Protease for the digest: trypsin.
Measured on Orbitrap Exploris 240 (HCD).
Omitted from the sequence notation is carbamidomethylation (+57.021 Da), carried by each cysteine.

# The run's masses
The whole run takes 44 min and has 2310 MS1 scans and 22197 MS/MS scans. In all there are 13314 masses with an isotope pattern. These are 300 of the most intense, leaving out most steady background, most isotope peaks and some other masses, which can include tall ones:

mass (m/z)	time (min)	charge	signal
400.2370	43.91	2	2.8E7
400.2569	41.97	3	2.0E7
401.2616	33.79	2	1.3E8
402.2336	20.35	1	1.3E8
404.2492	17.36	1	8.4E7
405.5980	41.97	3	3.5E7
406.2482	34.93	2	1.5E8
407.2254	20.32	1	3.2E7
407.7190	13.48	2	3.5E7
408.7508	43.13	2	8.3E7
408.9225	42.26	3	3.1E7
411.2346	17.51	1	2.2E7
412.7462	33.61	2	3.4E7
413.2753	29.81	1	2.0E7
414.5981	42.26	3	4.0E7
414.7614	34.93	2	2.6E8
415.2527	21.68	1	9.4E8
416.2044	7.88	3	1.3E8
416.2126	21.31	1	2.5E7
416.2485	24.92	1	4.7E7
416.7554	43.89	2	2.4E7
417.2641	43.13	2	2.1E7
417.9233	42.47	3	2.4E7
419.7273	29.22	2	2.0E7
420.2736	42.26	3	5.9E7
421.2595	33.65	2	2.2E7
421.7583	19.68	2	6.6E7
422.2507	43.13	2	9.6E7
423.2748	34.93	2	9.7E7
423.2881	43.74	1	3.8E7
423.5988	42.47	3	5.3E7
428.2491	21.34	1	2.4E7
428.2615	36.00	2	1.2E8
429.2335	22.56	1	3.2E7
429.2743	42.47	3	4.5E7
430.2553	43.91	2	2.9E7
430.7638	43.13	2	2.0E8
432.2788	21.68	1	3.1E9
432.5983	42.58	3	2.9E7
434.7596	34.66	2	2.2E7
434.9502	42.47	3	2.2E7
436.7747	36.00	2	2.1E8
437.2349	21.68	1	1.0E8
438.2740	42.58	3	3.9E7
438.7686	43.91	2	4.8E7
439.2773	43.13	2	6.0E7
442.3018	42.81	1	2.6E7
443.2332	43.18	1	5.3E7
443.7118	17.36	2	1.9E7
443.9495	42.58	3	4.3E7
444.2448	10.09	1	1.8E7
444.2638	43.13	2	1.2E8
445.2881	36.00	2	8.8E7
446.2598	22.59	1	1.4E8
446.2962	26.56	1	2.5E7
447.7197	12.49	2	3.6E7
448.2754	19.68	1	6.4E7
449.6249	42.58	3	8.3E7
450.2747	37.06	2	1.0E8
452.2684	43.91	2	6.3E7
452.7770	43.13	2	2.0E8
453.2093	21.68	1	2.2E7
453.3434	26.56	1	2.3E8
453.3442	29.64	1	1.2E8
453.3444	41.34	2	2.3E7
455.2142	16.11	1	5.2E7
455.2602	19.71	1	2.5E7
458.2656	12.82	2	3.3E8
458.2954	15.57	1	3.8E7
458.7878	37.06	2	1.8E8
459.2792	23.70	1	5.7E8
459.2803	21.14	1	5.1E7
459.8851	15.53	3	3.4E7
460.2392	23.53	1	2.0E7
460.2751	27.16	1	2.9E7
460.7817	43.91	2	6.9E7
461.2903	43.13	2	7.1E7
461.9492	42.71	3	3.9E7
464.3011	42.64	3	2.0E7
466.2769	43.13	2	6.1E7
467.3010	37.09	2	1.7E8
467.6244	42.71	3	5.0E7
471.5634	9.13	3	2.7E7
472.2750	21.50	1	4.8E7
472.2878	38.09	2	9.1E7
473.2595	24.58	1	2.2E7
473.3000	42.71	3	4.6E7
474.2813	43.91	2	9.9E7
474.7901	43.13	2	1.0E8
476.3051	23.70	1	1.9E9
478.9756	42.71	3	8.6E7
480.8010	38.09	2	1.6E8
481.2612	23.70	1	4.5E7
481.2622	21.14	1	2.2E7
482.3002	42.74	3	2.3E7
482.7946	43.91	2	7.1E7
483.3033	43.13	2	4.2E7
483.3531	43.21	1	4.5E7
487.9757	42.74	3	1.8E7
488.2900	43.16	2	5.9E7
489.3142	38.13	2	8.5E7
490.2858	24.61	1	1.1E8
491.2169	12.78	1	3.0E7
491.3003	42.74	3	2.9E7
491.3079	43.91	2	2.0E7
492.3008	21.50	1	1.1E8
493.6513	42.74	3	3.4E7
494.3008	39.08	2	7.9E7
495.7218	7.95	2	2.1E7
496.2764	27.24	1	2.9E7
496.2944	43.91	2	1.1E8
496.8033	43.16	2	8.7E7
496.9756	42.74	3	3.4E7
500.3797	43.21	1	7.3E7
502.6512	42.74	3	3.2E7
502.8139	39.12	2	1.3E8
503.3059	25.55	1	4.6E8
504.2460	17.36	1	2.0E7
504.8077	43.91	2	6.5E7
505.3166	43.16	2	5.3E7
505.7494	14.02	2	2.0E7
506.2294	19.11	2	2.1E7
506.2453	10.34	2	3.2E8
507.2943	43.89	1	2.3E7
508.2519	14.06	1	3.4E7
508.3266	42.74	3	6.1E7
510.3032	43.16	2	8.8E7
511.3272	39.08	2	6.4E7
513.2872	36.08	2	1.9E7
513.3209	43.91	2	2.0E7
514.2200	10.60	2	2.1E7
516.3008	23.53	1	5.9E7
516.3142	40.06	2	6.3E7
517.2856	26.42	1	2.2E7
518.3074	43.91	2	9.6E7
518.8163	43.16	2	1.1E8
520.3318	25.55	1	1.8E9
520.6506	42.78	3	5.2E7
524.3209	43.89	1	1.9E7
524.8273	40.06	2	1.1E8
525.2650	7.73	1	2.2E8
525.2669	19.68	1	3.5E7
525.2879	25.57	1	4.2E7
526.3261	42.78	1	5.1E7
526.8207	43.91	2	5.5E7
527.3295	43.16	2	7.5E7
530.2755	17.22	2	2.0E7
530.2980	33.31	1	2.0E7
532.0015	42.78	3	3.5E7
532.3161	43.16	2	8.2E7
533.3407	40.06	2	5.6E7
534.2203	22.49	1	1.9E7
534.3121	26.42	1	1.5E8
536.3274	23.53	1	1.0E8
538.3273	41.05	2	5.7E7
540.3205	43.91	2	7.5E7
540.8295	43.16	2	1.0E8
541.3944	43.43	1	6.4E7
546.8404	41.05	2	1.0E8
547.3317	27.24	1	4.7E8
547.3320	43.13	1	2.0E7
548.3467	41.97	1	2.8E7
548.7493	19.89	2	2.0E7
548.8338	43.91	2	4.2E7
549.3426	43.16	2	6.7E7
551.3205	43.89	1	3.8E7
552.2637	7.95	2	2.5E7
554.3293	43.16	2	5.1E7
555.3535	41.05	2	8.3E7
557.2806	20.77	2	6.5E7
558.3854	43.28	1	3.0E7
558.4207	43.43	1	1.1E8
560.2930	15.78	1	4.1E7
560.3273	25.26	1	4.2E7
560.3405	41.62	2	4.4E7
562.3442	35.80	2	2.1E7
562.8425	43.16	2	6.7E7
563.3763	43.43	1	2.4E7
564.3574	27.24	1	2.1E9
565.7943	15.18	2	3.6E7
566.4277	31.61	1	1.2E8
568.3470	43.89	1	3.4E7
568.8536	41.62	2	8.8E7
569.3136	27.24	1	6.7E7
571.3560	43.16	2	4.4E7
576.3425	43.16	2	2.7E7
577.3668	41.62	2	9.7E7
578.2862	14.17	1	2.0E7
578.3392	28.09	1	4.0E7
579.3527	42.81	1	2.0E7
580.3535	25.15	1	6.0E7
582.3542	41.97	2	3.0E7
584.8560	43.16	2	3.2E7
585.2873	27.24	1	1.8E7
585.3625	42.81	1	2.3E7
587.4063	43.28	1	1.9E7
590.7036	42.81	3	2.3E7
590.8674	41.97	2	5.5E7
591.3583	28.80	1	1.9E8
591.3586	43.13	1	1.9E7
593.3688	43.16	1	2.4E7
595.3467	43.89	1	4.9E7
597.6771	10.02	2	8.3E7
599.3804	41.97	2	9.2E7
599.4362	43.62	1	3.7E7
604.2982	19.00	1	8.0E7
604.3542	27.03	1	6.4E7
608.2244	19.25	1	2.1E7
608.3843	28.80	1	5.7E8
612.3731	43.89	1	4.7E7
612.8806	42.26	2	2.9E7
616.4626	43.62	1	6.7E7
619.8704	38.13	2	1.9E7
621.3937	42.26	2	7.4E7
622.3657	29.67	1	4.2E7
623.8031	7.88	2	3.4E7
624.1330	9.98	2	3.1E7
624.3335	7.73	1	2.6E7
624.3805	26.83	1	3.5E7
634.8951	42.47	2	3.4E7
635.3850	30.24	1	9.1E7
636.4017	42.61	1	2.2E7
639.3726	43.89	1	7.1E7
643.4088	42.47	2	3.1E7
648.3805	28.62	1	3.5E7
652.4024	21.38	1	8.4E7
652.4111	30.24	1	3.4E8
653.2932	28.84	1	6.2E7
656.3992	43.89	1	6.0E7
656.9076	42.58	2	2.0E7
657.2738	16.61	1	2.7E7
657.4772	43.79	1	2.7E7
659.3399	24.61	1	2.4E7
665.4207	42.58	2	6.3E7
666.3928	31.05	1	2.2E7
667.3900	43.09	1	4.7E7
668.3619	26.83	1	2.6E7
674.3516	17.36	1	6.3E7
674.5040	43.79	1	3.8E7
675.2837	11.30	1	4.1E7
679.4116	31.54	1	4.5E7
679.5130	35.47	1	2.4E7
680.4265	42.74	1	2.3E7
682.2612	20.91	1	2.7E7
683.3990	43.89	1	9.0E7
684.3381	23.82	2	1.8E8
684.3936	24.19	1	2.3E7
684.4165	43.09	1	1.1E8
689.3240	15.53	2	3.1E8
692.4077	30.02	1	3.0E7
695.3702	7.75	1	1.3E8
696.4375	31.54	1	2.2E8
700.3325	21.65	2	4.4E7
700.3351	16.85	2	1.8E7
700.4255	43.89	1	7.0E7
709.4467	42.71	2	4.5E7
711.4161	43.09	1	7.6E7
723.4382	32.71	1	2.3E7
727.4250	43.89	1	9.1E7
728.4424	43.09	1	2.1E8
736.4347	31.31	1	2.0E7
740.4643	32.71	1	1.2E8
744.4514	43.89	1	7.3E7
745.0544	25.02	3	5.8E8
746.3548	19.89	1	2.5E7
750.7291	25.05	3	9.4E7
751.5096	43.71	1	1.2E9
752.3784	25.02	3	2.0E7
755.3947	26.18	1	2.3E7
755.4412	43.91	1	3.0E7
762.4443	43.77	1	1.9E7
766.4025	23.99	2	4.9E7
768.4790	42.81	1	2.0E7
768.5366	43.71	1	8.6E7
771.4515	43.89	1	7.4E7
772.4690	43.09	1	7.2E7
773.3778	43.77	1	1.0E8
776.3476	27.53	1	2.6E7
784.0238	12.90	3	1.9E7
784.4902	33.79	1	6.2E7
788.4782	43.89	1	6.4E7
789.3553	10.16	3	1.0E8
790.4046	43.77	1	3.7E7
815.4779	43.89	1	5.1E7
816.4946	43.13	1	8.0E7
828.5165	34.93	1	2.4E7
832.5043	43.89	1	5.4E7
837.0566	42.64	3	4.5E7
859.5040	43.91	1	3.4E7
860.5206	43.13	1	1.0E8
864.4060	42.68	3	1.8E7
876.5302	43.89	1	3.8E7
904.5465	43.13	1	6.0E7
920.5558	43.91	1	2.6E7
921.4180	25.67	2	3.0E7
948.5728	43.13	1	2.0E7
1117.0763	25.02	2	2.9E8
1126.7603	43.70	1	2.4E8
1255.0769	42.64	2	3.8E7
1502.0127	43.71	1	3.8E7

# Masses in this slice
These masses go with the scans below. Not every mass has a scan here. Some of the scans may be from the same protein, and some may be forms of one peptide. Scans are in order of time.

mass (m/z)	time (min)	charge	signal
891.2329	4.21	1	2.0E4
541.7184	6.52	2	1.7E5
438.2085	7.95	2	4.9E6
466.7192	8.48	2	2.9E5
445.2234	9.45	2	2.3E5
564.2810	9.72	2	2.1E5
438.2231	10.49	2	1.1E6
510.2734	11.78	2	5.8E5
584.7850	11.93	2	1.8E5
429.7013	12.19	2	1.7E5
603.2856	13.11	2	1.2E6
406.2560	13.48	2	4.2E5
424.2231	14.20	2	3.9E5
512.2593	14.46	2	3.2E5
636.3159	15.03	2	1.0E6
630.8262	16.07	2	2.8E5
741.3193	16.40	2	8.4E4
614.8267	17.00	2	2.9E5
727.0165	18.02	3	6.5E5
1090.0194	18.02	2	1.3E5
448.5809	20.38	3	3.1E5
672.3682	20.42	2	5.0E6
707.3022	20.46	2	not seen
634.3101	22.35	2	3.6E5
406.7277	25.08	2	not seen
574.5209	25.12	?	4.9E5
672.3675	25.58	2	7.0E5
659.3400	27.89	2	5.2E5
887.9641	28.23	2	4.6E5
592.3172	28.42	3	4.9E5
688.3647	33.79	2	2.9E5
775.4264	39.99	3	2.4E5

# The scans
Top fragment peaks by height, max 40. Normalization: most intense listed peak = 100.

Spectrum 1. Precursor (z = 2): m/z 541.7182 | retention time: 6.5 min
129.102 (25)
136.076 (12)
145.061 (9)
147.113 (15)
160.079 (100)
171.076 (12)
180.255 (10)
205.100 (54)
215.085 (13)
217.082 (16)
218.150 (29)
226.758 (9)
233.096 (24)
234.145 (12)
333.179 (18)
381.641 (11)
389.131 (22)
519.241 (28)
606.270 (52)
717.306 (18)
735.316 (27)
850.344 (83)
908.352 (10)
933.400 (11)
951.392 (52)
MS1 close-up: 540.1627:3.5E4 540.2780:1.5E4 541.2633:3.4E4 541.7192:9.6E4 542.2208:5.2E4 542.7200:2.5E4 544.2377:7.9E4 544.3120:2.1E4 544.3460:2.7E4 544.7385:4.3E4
Peaks accounted for: 147.11 is y1 +K | 218.15 is y2 +A | 333.18 is y3 +D | 519.24 is y5 +GE | 606.27 is y6 +S | 735.32 is y7 +E | 850.34 is y8 +D | 951.39 is y9 +T | 233.10 is b2 +MT | 129.10 is y1-H2O | 717.31 is y7-H2O | 215.09 is b2-H2O | 205.10 is a2 | 145.06 is int. SG | 217.08 is int. TD | 389.13 is int. DESG
Rank 1: MTDESGEDAK (confidence 99%)

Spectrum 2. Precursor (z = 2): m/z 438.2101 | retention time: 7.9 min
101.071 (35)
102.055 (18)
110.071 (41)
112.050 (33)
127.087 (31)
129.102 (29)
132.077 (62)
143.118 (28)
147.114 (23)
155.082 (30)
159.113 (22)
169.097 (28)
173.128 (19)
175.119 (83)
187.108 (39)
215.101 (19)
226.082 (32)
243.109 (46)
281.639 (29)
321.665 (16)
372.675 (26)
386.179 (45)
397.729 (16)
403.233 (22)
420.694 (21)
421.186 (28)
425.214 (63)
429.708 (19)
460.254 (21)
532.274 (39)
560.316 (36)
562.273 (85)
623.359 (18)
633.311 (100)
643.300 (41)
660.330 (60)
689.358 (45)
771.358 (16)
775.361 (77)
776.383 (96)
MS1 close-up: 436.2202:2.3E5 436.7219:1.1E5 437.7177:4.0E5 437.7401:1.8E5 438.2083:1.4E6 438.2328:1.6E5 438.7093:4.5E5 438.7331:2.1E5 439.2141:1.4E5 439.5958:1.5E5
Peaks accounted for: 175.12 is y1 +R | 460.25 is y4 +DAV | 226.08 is b2-H2O | 101.07 is a1 | 429.71 is p-NH3++
Rank 1: QDTADAVR (confidence 90%)
Probable second peptide in the scan: VDQEVER [z=2] - 215.10 is b2 | 403.23 is y3 | 532.27 is y4 | 660.33 is y5 | 775.36 is y6

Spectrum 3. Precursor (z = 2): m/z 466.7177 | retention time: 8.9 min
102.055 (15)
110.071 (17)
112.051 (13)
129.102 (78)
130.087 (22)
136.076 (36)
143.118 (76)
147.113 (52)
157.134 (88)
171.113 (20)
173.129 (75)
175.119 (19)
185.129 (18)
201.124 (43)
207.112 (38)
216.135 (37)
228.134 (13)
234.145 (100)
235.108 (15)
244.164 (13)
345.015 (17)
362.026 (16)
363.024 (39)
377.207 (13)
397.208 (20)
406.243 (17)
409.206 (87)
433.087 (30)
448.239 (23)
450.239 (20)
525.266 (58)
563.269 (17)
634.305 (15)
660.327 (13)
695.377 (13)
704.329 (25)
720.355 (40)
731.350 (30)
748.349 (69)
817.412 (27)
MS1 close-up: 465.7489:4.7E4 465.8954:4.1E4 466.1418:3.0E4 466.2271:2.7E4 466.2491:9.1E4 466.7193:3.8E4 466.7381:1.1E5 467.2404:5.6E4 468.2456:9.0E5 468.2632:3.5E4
Peaks accounted for: 175.12 is y1 +R | 704.33 is y6 | 201.12 is a2 | 102.06 is imm. E
Rank 1: VEEDGEVR (confidence 35%); or other (confidence 65%)

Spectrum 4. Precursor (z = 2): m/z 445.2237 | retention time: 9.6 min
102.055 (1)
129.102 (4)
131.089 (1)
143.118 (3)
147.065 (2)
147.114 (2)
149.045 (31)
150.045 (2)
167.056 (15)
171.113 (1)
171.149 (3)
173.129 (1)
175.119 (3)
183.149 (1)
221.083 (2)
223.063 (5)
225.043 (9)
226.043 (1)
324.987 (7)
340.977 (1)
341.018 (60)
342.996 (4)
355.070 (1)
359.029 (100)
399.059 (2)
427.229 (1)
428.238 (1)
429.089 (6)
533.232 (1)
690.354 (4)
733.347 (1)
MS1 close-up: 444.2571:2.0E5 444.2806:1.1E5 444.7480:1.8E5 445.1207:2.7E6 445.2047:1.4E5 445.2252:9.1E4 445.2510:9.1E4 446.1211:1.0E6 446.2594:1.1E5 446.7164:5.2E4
Peaks accounted for: 175.12 is y1 +R | 533.23 is y4 +DDQ | 733.35 is y6 +TV | 129.10 is a2
Rank 1: GVTVDDQR (confidence 90%)

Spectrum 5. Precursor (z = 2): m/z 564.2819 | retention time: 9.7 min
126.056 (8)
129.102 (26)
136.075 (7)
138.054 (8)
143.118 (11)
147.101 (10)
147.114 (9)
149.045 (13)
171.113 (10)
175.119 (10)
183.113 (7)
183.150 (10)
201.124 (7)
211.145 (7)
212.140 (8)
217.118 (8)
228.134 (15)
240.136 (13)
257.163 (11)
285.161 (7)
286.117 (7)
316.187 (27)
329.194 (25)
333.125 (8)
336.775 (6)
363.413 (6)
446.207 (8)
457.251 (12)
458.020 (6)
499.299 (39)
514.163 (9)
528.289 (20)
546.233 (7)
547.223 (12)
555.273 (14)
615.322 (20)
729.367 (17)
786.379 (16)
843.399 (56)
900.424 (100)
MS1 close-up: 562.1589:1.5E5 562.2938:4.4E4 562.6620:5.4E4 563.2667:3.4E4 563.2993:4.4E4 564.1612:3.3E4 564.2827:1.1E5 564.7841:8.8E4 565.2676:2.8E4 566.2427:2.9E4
Peaks accounted for: 175.12 is y1 +R | 329.19 is y3 +GP | 457.25 is y4 +Q | 528.29 is y5 +A | 615.32 is y6 +S | 729.37 is y7 +N | 786.38 is y8 +G | 843.40 is y9 +G | 900.42 is y10 +G | 228.13 is b3 +GGL | 285.16 is b4 +G | 257.16 is a4 | 555.27 is p-H2O++ | 143.12 is int. GL-CO | 171.11 is int. GL | 286.12 is int. GGGN
Rank 1: GGLGGGNSAQGPR (confidence 99%)

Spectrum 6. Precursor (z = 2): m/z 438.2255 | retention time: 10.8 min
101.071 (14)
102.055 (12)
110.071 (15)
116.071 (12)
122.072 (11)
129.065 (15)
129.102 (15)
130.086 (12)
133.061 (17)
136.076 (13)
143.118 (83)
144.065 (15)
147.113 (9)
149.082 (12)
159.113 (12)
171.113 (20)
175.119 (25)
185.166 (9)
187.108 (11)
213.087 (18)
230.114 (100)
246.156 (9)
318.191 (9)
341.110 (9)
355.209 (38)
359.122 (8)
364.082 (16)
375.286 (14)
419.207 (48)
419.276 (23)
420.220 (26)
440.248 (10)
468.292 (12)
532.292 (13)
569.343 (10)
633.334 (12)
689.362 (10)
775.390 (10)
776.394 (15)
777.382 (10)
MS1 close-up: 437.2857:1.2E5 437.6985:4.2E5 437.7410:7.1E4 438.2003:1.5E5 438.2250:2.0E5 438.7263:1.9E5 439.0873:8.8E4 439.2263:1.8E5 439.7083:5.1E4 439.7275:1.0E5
Peaks accounted for: 175.12 is y1 +R | 419.21 is y3 +PM[+15.9949] | 532.29 is y4 +L | 633.33 is y5 +T | 129.07 is b2 +AG | 355.21 is y3-CH4SO | 468.29 is y4-CH4SO | 569.34 is y5-CH4SO | 101.07 is a2
Rank 1: AGNTLPM[+15.9949]R (confidence 99%)

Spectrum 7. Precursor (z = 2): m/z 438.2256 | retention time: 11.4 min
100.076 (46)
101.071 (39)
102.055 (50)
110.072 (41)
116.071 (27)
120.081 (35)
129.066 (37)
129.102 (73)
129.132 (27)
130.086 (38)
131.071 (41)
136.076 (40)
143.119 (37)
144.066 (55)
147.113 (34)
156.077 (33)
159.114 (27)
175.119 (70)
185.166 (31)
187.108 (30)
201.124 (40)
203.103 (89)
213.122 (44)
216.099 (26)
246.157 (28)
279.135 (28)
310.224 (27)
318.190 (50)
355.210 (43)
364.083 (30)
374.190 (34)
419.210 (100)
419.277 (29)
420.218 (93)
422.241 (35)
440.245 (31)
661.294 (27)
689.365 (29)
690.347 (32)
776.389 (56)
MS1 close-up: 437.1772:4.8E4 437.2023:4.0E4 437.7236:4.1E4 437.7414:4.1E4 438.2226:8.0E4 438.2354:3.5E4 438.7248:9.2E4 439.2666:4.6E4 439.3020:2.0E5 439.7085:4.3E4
Peaks accounted for: 147.11 is y1 +K | 776.39 is y7 | 201.12 is b2 +VT | 129.10 is y1-H2O | 130.09 is y1-NH3 | 102.06 is imm. E
Rank 1: VTADEVNK (confidence 20%); or AGNTLPM[+15.9949]R (confidence 15%); or other (confidence 65%)

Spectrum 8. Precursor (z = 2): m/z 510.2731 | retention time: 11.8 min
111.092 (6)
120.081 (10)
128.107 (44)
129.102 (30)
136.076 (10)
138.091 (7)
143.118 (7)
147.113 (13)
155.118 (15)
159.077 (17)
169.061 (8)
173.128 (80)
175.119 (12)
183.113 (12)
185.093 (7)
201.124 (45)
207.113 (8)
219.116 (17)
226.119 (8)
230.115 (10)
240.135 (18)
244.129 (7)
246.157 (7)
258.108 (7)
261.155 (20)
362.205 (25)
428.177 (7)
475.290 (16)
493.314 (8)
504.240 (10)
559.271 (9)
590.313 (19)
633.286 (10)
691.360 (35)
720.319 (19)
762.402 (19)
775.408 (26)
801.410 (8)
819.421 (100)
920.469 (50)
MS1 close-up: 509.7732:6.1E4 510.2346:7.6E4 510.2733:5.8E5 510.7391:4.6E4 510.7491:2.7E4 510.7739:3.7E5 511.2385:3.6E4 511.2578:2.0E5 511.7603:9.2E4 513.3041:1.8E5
Peaks accounted for: 147.11 is y1 +K | 261.16 is y2 +N | 362.21 is y3 +T | 475.29 is y4 +L | 590.31 is y5 +D | 691.36 is y6 +T | 762.40 is y7 +A | 819.42 is y8 +G | 920.47 is y9 +T | 201.12 is b2 +VT | 129.10 is y1-H2O | 244.13 is y2-NH3 | 801.41 is y8-H2O | 183.11 is b2-H2O | 240.14 is b3-H2O | 173.13 is a2 | 159.08 is int. TG | 230.12 is int. TGA
Rank 1: VTGATDLTNK (confidence 99%)

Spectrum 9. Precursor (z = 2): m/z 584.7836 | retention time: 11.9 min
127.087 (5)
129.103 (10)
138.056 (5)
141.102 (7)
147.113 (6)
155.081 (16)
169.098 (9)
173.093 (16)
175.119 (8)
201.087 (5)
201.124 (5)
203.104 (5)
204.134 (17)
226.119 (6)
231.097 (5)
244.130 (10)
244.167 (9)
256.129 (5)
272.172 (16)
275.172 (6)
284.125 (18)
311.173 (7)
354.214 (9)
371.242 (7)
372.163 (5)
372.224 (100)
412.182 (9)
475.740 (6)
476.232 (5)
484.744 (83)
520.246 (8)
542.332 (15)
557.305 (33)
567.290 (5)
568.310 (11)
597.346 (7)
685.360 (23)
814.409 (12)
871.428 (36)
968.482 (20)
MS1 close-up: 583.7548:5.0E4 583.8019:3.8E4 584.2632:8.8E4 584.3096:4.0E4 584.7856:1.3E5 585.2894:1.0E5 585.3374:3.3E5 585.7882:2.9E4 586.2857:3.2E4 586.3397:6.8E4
Peaks accounted for: 175.12 is y1 +R | 272.17 is y2 +P | 371.24 is y3 +V | 557.31 is y5 +GE | 685.36 is y6 +Q | 814.41 is y7 +E | 871.43 is y8 +G | 968.48 is y9 +P | 484.74 is y9++ | 201.09 is b2 +EA | 354.21 is y3-NH3 | 475.74 is y9-H2O++ | 476.23 is y9-NH3++ | 173.09 is a2 | 127.09 is int. PG-CO | 141.10 is int. AP-CO | 155.08 is int. PG | 169.10 is int. AP | 226.12 is int. APG | 284.13 is int. PGE | 412.18 is int. PGEQ
Rank 1: EAPGEQGEVPR (confidence 99%)

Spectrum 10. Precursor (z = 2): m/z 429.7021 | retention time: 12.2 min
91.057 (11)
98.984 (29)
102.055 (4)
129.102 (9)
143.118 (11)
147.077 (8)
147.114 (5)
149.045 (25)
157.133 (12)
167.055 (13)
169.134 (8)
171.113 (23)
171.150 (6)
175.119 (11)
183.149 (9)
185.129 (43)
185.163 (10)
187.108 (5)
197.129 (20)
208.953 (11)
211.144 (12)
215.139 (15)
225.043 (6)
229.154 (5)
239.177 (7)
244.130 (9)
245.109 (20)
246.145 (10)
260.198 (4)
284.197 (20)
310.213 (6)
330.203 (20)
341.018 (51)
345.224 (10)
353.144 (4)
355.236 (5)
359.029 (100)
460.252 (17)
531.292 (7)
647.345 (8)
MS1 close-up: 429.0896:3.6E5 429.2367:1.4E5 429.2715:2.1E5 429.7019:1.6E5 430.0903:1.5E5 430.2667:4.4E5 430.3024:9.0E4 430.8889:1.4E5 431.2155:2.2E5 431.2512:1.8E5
Peaks accounted for: 175.12 is y1 +R | 345.22 is y3 +AV | 460.25 is y4 +D | 531.29 is y5 +A
Rank 1: [-17.0265]-QDTADAVR (confidence 90%)

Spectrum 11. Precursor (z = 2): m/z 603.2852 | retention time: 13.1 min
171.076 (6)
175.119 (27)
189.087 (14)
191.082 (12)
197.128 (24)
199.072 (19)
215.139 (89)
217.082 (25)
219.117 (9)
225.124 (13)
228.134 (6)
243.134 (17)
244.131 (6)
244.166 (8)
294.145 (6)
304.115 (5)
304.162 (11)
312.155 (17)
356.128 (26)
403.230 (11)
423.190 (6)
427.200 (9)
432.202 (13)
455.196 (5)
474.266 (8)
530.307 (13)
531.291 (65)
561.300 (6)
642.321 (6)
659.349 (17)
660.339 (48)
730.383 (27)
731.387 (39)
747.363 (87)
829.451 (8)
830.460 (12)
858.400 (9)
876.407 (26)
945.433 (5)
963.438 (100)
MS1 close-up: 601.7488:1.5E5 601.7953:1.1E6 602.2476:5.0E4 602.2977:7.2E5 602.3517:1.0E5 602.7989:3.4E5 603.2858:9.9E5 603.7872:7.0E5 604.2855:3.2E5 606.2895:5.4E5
Peaks accounted for: 175.12 is y1 +R | 304.16 is y2 +E | 403.23 is y3 +V | 474.27 is y4 +A | 531.29 is y5 +G | 747.36 is y7 +SE | 876.41 is y8 +E | 963.44 is y9 +S | 243.13 is b2 +EL | 642.32 is y6-H2O | 858.40 is y8-H2O | 945.43 is y9-H2O | 225.12 is b2-H2O | 312.16 is b3-H2O | 215.14 is a2 | 189.09 is int. SE-CO | 199.07 is int. SE-H2O | 217.08 is int. SE | 228.13 is int. GAV | 304.12 is int. SES
Rank 1: ELSESEGAVER (confidence 99%)
Probable second peptide in the scan: EPM[+15.9949]VAEGQVAR [z=2] - 530.31 is y5 | 659.35 is y6 | 730.38 is y7 | 829.45 is y8

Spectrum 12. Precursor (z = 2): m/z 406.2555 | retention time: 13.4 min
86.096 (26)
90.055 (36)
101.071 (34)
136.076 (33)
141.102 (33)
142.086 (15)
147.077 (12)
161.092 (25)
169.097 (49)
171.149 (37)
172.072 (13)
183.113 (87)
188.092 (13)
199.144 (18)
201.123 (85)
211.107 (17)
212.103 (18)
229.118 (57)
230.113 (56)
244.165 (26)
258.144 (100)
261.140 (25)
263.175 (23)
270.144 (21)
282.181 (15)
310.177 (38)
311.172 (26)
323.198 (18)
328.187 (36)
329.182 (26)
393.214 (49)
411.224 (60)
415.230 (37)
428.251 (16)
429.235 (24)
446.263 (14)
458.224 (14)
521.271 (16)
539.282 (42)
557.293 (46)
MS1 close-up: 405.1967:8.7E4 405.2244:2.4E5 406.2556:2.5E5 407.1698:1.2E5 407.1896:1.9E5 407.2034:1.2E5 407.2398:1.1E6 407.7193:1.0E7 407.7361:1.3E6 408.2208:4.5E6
Peaks accounted for: 415.23 is y4 | 199.14 is b2 +VV | 171.15 is a2
Rank 1: VVVVPNGK (confidence 90%)

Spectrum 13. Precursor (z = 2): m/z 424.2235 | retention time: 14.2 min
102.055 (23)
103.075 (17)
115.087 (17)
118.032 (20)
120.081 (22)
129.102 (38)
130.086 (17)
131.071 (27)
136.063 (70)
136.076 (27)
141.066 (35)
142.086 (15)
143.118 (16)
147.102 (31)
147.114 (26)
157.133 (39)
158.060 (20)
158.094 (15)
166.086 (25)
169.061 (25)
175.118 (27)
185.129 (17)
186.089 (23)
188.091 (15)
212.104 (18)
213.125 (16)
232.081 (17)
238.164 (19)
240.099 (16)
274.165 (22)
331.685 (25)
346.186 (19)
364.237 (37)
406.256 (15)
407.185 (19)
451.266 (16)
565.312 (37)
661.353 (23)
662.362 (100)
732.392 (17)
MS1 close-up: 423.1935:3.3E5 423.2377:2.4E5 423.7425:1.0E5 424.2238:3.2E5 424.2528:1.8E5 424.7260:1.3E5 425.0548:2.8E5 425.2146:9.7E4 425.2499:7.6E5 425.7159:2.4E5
Peaks accounted for: 175.12 is y1 +R | 451.27 is y3 +YL | 565.31 is y4 +N | 662.36 is y5 +P | 331.69 is y5++ | 186.09 is b2 +AN | 169.06 is b2-NH3 | 158.09 is a2 | 136.08 is imm. Y
Rank 1: ANPNYLR (confidence 95%)

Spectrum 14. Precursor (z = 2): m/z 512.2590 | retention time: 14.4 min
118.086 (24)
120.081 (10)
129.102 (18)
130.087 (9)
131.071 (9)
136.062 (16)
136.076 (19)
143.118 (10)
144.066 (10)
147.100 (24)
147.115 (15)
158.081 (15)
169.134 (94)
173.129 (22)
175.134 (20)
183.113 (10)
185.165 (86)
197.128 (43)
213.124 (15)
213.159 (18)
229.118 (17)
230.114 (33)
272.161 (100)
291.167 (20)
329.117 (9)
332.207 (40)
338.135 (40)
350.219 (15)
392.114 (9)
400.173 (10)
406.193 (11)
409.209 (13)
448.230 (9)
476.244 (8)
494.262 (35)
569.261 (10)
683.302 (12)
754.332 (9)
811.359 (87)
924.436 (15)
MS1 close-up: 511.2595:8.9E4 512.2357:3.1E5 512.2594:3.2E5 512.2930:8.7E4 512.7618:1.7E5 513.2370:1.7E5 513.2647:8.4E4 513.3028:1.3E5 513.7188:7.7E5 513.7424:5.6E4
Peaks accounted for: 147.12 is y1 +K | 291.17 is y3 +GS | 406.19 is y4 +D | 569.26 is y5 +Y | 683.30 is y6 +N | 754.33 is y7 +A | 811.36 is y8 +G | 924.44 is y9 +L | 213.16 is b2 +VL | 129.10 is y1-H2O | 130.09 is y1-NH3 | 185.17 is a2 | 136.08 is imm. Y
Rank 1: VLGANYDGSK (confidence 99%)

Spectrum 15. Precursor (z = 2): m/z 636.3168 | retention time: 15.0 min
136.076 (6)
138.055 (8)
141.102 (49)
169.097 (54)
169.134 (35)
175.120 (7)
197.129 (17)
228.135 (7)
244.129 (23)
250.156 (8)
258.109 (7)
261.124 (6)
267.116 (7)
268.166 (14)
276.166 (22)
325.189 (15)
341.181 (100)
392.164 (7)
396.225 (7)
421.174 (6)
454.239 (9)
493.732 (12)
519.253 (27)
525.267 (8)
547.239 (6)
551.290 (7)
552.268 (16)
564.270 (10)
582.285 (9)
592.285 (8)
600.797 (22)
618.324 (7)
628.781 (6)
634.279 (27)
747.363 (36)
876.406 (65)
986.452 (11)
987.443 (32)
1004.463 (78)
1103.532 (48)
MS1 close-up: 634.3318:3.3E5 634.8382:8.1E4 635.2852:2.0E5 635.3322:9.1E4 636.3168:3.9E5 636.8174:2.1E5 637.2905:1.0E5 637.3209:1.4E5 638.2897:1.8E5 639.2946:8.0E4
Peaks accounted for: 175.12 is y1 +R | 276.17 is y2 +T | 519.25 is y4 +NE | 634.28 is y5 +D | 747.36 is y6 +I | 876.41 is y7 +E | 1004.46 is y8 +Q | 1103.53 is y9 +V | 552.27 is y9++ | 600.80 is y10++ +P | 169.10 is b2 +AP | 268.17 is b3 +V | 396.23 is b4 +Q | 525.27 is b5 +E | 986.45 is y8-H2O | 987.44 is y8-NH3 | 493.73 is y8-H2O++ | 592.29 is y10-NH3++ | 250.16 is b3-H2O | 141.10 is a2 | 169.13 is int. PV-CO | 197.13 is int. PV | 228.14 is int. VQ | 258.11 is int. QE | 325.19 is int. PVQ
Rank 1: APVQEIDNETR (confidence 99%)

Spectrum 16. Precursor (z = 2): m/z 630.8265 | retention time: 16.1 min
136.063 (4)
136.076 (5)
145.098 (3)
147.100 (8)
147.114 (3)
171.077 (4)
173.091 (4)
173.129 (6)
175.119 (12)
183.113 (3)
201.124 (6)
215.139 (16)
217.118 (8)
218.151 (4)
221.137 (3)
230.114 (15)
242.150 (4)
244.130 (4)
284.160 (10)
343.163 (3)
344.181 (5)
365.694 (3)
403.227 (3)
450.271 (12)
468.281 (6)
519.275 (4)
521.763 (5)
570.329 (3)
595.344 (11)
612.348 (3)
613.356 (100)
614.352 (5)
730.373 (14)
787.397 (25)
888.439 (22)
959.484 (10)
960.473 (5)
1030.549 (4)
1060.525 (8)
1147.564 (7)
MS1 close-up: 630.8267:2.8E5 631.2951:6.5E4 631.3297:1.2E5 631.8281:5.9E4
Peaks accounted for: 175.12 is y1 +R | 403.23 is y3 +ID | 730.37 is y6 +PTE | 365.69 is y6++ | 787.40 is y7 +G | 888.44 is y8 +T | 959.48 is y9 +A | 1060.53 is y10 +T | 1147.56 is y11 +S | 201.12 is b2 +IS | 521.76 is y10-H2O++ | 183.11 is b2-H2O | 284.16 is b3-H2O | 173.13 is a2 | 230.11 is int. ATG | 344.18 is int. TEI
Rank 1: ISTATGPTEIDR (confidence 99%)

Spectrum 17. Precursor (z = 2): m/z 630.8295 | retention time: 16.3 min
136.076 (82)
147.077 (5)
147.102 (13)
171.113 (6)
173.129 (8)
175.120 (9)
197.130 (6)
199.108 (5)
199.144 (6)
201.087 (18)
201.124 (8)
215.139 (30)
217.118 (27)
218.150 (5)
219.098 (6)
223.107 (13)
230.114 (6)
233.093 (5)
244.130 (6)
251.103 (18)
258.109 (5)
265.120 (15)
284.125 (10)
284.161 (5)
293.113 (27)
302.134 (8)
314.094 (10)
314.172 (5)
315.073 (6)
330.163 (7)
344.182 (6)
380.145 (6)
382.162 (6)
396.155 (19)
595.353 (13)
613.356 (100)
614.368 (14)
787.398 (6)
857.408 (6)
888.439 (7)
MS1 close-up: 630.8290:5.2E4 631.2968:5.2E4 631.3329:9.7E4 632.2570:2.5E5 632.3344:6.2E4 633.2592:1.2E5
The same precursor as scan 16 and at about the same time. Shared peaks include that scan's b2, y1, y7 and y8.
Peaks accounted for: 175.12 is y1 +R | 787.40 is y7 | 888.44 is y8 +T | 201.12 is b2 +IS | 284.16 is b3-H2O | 173.13 is a2
Rank 1: ISTATGPTEIDR (confidence 90%)

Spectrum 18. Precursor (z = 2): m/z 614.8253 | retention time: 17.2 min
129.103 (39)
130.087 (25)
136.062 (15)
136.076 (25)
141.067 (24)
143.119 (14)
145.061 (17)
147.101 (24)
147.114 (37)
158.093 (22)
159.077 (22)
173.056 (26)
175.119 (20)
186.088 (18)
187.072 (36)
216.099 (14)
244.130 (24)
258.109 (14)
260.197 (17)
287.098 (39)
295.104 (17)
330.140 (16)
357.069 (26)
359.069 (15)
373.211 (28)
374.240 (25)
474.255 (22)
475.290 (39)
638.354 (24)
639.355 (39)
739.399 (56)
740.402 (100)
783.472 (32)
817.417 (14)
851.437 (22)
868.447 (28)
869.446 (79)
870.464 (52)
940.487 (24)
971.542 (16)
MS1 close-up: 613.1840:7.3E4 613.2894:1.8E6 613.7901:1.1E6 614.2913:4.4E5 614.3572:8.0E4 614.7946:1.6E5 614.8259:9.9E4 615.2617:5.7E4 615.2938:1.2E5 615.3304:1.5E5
Peaks accounted for: 147.11 is y1 +K | 373.21 is y3 +PE | 474.26 is y4 +T | 783.47 is y7 +PLV | 971.54 is y9 +TS | 187.07 is b2 +GE | 258.11 is b3 +A | 129.10 is y1-H2O | 130.09 is y1-NH3 | 159.08 is a2
Rank 1: GEATSPLVTPEK (confidence 99%)
Probable second peptide in the scan: GDNAETYTGGLK [z=2] - 173.06 is b2 | 260.20 is y2 | 287.10 is b3 | 374.24 is y4 | 475.29 is y5 | 638.35 is y6 | 739.40 is y7 | 868.45 is y8

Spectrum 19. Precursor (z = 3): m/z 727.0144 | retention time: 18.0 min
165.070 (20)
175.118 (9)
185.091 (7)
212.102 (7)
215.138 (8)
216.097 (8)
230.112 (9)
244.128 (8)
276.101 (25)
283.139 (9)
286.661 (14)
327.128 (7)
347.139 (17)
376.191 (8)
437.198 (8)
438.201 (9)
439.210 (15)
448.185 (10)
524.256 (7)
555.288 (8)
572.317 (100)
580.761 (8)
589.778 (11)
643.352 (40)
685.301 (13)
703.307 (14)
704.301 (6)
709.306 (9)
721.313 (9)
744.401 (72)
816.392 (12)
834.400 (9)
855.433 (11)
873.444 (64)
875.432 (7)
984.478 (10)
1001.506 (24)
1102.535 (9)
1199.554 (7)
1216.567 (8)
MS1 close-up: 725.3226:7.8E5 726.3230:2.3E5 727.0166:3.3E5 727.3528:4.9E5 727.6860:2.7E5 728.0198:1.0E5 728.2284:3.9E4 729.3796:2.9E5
Peaks accounted for: 175.12 is y1 +R | 376.19 is y3 +NS | 572.32 is y5 +PV | 286.66 is y5++ | 643.35 is y6 +A | 744.40 is y7 +T | 873.44 is y8 +E | 1001.51 is y9 +Q | 1102.54 is y10 +T | 1216.57 is y11 +N | 276.10 is b2 +M[+15.9949]Q | 347.14 is b3 +A | 448.19 is b4 +T | 721.31 is b7 +ATT | 834.40 is b8 +L | 555.29 is y5-NH3 | 855.43 is y8-H2O | 984.48 is y9-NH3 | 1199.55 is y11-NH3 | 212.10 is b2-CH4SO | 283.14 is b3-CH4SO | 703.31 is b7-H2O | 704.30 is b7-NH3 | 816.39 is b8-H2O | 215.14 is int. TL | 216.10 is int. NT | 230.11 is int. TQ | 244.13 is int. ATA
Rank 1: M[+15.9949]QATATTLENTQETAPVNSR (confidence 99%)

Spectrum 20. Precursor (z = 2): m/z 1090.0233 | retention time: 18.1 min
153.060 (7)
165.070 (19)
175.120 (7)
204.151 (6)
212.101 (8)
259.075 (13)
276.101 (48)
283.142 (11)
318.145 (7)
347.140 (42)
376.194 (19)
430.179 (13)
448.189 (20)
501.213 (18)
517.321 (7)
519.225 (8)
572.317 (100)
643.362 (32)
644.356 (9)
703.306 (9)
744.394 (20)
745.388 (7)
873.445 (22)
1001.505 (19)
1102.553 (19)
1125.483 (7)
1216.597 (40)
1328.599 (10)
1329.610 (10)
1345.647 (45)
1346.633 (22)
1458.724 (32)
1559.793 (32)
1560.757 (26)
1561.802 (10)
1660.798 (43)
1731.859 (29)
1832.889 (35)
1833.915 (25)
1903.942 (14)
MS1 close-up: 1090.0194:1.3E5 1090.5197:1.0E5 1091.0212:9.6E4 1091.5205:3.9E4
The same neutral mass as scan 19, at another charge and at about the same time. The peaks in common include scan 19's y1, y3, y5, y6, y7, y8, y9 and y10.
Peaks accounted for: 175.12 is y1 +R | 376.19 is y3 +NS | 572.32 is y5 +PV | 643.36 is y6 +A | 744.39 is y7 +T | 873.45 is y8 +E | 1001.51 is y9 +Q | 1102.55 is y10 +T | 1216.60 is y11 +N | 1345.65 is y12 +E | 1458.72 is y13 +L | 1731.86 is y16 +ATT | 1832.89 is y17 +T | 1903.94 is y18 +A | 276.10 is b2 +M[+15.9949]Q | 347.14 is b3 +A | 448.19 is b4 +T | 519.23 is b5 +A | 1328.60 is y12-NH3 | 259.08 is b2-NH3 | 283.14 is b3-CH4SO | 430.18 is b4-H2O | 501.21 is b5-H2O | 703.31 is b7-H2O | 1329.61 is y12-NH3 iso1
Rank 1: M[+15.9949]QATATTLENTQETAPVNSR (confidence 99%)

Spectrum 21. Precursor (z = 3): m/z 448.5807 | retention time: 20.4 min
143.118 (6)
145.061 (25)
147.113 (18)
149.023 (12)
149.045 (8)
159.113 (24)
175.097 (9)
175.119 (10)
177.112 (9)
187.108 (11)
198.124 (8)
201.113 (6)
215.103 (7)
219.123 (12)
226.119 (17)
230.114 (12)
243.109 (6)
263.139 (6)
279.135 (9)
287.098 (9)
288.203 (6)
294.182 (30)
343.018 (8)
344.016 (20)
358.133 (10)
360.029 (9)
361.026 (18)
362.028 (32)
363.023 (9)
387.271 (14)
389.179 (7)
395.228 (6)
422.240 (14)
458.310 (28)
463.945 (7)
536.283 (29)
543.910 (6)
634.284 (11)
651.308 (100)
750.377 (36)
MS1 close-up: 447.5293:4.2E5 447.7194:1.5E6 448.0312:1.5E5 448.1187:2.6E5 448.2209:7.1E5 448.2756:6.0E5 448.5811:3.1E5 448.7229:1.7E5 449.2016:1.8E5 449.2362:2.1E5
Peaks accounted for: 175.12 is y1 +R | 288.20 is y2 +L | 387.27 is y3 +V | 458.31 is y4 +A | 230.11 is b2 +TQ
Rank 1: TQVQTDNVAVLR (confidence 90%)
Probable second peptide in the scan: GSVDNGAFK [z=2] - 145.06 is b2 | 147.11 is y1 | 294.18 is y2 | 422.24 is y4 | 536.28 is y5 | 651.31 is y6 | 750.38 is y7

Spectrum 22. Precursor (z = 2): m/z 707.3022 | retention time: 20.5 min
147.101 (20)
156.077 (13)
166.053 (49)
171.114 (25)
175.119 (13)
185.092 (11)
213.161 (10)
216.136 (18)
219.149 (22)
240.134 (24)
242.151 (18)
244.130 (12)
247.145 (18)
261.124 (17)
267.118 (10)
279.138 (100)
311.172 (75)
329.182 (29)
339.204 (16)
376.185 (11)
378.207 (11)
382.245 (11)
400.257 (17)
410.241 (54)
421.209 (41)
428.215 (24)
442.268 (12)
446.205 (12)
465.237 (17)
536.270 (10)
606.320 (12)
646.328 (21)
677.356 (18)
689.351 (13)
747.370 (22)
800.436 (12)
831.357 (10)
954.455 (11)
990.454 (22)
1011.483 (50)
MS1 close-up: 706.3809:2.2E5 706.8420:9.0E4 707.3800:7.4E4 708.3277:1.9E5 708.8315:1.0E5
Peaks accounted for: 175.12 is y1 +R | 990.45 is y9 | 267.12 is a2
Rank 1: M[+15.9949]FEGLDNDAETR (confidence 60%); or other (confidence 40%)

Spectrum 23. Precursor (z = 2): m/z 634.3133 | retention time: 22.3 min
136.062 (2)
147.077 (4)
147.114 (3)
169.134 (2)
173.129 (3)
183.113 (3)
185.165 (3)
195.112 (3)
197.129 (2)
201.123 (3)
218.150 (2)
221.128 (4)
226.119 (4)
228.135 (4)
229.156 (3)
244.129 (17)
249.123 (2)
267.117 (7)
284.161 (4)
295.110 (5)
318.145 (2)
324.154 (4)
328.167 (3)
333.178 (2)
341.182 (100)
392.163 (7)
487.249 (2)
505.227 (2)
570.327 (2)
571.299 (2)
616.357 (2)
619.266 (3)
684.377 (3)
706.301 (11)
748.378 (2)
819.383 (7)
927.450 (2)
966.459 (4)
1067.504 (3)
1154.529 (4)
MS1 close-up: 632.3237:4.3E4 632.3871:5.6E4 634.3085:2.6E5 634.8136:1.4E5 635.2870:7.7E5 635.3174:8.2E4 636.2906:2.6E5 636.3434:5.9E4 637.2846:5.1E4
Peaks accounted for: 147.11 is y1 +K | 218.15 is y2 +A | 333.18 is y3 +D | 505.23 is y5 +GD | 619.27 is y6 +N | 706.30 is y7 +S | 819.38 is y8 +L | 966.46 is y9 +F | 1067.50 is y10 +T | 1154.53 is y11 +S | 201.12 is b2 +IS | 183.11 is b2-H2O | 284.16 is b3-H2O | 173.13 is a2
Rank 1: ISTFLSNGDDAK (confidence 99%)

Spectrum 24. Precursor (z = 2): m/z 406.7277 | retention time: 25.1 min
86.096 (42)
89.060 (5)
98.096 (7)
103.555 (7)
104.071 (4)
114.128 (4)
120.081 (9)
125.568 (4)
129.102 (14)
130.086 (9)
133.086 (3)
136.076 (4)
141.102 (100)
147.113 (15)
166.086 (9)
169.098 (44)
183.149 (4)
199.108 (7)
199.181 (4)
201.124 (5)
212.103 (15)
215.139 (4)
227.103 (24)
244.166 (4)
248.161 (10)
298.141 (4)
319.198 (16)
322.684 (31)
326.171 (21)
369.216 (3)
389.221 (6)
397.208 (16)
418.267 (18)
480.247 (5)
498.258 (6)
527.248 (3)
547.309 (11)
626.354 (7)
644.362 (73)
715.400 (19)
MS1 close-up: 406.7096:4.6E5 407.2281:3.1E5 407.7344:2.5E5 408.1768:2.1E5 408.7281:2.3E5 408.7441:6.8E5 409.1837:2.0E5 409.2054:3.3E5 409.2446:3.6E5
Peaks accounted for: 147.11 is y1 +K | 248.16 is y2 +T | 319.20 is y3 +A | 418.27 is y4 +V | 547.31 is y5 +E | 644.36 is y6 +P | 322.68 is y6++ | 715.40 is y7 +A | 169.10 is b2 +PA | 129.10 is y1-H2O | 130.09 is y1-NH3 | 201.12 is y4-NH3++ | 626.35 is y6-H2O | 141.10 is a2 | 199.11 is int. PE-CO | 227.10 is int. PE | 298.14 is int. APE | 326.17 is int. PEV | 397.21 is int. APEV | 498.26 is int. PEVAT
Rank 1: PAPEVATK (confidence 99%)

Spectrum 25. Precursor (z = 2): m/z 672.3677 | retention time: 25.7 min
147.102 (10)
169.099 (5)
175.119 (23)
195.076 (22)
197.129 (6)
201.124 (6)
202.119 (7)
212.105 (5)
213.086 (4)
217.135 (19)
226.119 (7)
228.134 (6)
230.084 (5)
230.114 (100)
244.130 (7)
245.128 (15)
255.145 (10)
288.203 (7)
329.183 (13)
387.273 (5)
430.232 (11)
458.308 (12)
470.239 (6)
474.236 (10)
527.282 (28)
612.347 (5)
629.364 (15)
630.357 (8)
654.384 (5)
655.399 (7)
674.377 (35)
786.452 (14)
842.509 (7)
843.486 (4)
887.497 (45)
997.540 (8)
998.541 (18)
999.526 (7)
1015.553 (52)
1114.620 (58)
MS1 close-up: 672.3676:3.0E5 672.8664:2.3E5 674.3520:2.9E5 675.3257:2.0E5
The same neutral mass as scan 21, in a different charge state, but 5 min later. The peaks in common include scan 21's b2, y1, y2, y3 and y4.
Peaks accounted for: 175.12 is y1 +R | 288.20 is y2 +L | 387.27 is y3 +V | 458.31 is y4 +A | 786.45 is y7 +DNV | 887.50 is y8 +T | 1015.55 is y9 +Q | 1114.62 is y10 +V | 230.11 is b2 +TQ | 329.18 is b3 +V | 997.54 is y9-H2O | 212.11 is b2-H2O | 213.09 is b2-NH3 | 202.12 is a2 | 228.13 is int. QV
Rank 1: TQVQTDNVAVLR (confidence 99%)

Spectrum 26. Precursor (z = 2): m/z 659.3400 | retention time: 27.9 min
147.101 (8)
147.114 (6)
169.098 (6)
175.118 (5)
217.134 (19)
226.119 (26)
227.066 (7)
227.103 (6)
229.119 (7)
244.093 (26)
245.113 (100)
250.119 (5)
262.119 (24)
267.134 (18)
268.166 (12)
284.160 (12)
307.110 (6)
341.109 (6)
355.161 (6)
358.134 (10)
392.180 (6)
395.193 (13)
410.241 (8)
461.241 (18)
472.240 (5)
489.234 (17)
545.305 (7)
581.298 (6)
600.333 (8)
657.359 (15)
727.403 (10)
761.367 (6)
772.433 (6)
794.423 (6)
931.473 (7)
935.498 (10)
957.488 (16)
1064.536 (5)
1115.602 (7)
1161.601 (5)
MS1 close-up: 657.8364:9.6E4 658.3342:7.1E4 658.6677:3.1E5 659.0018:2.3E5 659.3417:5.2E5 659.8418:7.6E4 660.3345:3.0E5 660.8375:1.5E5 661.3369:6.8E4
Peaks accounted for: 147.11 is y1 +K | 761.37 is y7 | 957.49 is y9 +PV | 262.12 is b2 +FN
Rank 1: FNVPVADADLEK (confidence 90%)
Probable second peptide in the scan: DQNYPGAIAIHHPNVAEK [z=3] - 244.09 is b2 | 358.13 is b3 | 657.36 is y6 | 931.47 is y8 | 1115.60 is y10

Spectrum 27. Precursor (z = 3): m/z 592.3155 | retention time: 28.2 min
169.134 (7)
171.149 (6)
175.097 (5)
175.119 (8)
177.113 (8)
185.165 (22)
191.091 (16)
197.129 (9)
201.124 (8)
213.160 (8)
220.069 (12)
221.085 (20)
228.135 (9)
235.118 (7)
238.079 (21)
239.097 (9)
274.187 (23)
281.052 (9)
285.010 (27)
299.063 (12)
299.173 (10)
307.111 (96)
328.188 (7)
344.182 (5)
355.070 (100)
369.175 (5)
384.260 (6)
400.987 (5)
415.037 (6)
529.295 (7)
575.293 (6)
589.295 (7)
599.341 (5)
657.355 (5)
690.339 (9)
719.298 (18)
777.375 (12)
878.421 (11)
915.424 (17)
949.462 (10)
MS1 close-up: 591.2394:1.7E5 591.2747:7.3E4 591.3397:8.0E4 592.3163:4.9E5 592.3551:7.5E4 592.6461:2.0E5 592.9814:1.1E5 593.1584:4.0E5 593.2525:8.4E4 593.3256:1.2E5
Peaks accounted for: 175.12 is y1 +R | 274.19 is y2 +V | 589.30 is y5 +EAD | 690.34 is y6 +T | 777.38 is y7 +S | 878.42 is y8 +T | 949.46 is y9 +A | 213.16 is b2 +LV | 328.19 is b3 +D | 599.34 is b6 +LSA | 185.17 is a2 | 299.17 is int. AVQ
Rank 1: LVDLSAVQATSTEADVR (confidence 90%)

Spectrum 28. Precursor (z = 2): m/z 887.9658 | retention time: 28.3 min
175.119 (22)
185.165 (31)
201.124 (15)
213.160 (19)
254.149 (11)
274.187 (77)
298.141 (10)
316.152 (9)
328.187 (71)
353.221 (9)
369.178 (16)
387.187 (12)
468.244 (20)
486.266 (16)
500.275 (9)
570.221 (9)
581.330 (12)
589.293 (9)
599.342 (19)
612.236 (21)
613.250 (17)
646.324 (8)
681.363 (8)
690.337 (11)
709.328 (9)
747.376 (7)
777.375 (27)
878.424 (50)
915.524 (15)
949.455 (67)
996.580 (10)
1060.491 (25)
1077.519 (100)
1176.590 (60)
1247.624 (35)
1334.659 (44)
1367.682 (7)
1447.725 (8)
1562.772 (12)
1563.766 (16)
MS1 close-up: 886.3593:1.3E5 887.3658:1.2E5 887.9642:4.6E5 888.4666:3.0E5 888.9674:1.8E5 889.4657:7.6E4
Same neutral mass as scan 27, at another charge and at about the same time. The peaks in common include that scan's b6, y1, y2, y5, y6, y7, y8 and y9.
Peaks accounted for: 175.12 is y1 +R | 274.19 is y2 +V | 589.29 is y5 +EAD | 690.34 is y6 +T | 777.38 is y7 +S | 878.42 is y8 +T | 949.46 is y9 +A | 1077.52 is y10 +Q | 1176.59 is y11 +V | 1247.62 is y12 +A | 1334.66 is y13 +S | 1447.73 is y14 +L | 1562.77 is y15 +D | 213.16 is b2 +LV | 328.19 is b3 +D | 599.34 is b6 +LSA | 1060.49 is y10-NH3 | 581.33 is b6-H2O | 185.17 is a2 | 201.12 is int. LS | 298.14 is int. DLS-H2O | 316.15 is int. DLS | 387.19 is int. DLSA | 1563.77 is y15 iso1
Rank 1: LVDLSAVQATSTEADVR (confidence 99%)

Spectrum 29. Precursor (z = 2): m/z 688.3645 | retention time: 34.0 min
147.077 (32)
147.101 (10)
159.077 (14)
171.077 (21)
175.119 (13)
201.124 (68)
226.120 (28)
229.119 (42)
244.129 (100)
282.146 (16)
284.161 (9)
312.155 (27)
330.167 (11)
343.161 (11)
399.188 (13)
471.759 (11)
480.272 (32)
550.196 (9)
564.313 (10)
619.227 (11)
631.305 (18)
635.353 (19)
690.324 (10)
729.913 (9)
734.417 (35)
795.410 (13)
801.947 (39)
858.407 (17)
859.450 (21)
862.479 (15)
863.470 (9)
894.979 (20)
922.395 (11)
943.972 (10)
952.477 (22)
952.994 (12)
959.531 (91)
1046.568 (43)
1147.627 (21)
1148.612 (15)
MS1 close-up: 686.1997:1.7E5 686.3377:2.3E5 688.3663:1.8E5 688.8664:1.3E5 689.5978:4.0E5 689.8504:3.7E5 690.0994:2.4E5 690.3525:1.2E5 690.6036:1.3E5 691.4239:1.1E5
Peaks accounted for: 175.12 is y1 +R | 564.31 is y4 +EFI | 635.35 is y5 +A | 734.42 is y6 +V | 862.48 is y7 +Q | 959.53 is y8 +P | 480.27 is y8++ | 1046.57 is y9 +S | 1147.63 is y10 +T | 229.12 is b2 +DL | 330.17 is b3 +T | 471.76 is y8-NH3++ | 312.16 is b3-H2O | 399.19 is b4-H2O | 201.12 is a2 | 226.12 is int. PQ
Rank 1: DLTSPQVAEFIR (confidence 99%)

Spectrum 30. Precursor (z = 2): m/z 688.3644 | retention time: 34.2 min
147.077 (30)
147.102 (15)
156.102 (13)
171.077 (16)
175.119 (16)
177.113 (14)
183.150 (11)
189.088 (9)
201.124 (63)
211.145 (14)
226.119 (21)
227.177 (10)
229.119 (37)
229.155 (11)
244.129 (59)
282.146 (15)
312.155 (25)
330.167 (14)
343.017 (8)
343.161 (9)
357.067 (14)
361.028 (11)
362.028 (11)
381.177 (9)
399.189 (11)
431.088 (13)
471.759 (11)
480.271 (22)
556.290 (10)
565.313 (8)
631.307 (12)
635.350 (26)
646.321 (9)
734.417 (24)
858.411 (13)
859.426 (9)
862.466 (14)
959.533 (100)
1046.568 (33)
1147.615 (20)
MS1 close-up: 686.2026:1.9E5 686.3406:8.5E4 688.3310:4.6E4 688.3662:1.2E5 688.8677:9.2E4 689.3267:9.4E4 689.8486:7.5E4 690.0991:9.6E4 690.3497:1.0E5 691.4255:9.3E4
The same precursor as scan 29 and at about the same time. Recurring here: scan 29's y1, y5, y6, y7, y8, y8++, y9 and y10.
Peaks accounted for: 175.12 is y1 +R | 635.35 is y5 | 734.42 is y6 +V | 862.47 is y7 +Q | 959.53 is y8 +P | 480.27 is y8++ | 1046.57 is y9 +S | 1147.62 is y10 +T | 229.12 is b2 +DL | 330.17 is b3 +T | 471.76 is y8-NH3++ | 565.31 is y10-H2O++ | 312.16 is b3-H2O | 399.19 is b4-H2O | 201.12 is a2 | 171.08 is int. TS-H2O | 189.09 is int. TS | 226.12 is int. PQ
Rank 1: DLTSPQVAEFIR (confidence 99%)

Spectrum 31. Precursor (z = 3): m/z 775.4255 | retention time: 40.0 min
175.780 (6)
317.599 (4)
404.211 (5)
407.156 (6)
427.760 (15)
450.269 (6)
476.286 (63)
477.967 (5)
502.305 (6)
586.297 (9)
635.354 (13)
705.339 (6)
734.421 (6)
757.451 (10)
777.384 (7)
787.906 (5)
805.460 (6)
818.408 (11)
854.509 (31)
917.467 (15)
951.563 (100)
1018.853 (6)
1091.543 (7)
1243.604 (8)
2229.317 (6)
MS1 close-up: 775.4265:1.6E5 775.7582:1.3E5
Peaks accounted for: 502.31 is y5 | 757.45 is y8 +ALA | 854.51 is y9 +P | 427.76 is y9++ | 951.56 is y10 +P | 476.29 is y10++ | 407.16 is b4 | 818.41 is b8 | 917.47 is b9 +V | 1243.60 is b14-NH3 | 450.27 is int. PPALA
Rank 1: YAGDLGQIVAGSGALPPALAGQVAK (confidence 90%)

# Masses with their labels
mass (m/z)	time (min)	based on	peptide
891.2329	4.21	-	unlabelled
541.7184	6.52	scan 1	MTDESGEDAK
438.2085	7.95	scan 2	QDTADAVR
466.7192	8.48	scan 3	VEEDGEVR (only a guess)
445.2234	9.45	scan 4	GVTVDDQR
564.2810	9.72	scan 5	GGLGGGNSAQGPR
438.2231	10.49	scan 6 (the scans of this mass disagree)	AGNTLPM[+15.9949]R
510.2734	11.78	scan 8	VTGATDLTNK
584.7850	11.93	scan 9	EAPGEQGEVPR
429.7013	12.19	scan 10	[-17.0265]-QDTADAVR
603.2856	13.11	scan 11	ELSESEGAVER
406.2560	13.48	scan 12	VVVVPNGK
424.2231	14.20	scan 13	ANPNYLR
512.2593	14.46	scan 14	VLGANYDGSK
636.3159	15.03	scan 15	APVQEIDNETR
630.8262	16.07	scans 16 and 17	ISTATGPTEIDR
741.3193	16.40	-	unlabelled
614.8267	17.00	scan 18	GEATSPLVTPEK
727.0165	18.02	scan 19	M[+15.9949]QATATTLENTQETAPVNSR
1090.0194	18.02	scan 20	M[+15.9949]QATATTLENTQETAPVNSR
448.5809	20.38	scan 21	TQVQTDNVAVLR
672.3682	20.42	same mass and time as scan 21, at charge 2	TQVQTDNVAVLR
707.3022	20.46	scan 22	M[+15.9949]FEGLDNDAETR (uncertain)
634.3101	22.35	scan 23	ISTFLSNGDDAK
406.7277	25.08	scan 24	PAPEVATK
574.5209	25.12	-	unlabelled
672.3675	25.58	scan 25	TQVQTDNVAVLR
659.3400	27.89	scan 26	FNVPVADADLEK
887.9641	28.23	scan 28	LVDLSAVQATSTEADVR
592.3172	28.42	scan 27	LVDLSAVQATSTEADVR
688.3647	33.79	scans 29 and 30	DLTSPQVAEFIR
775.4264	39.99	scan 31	YAGDLGQIVAGSGALPPALAGQVAK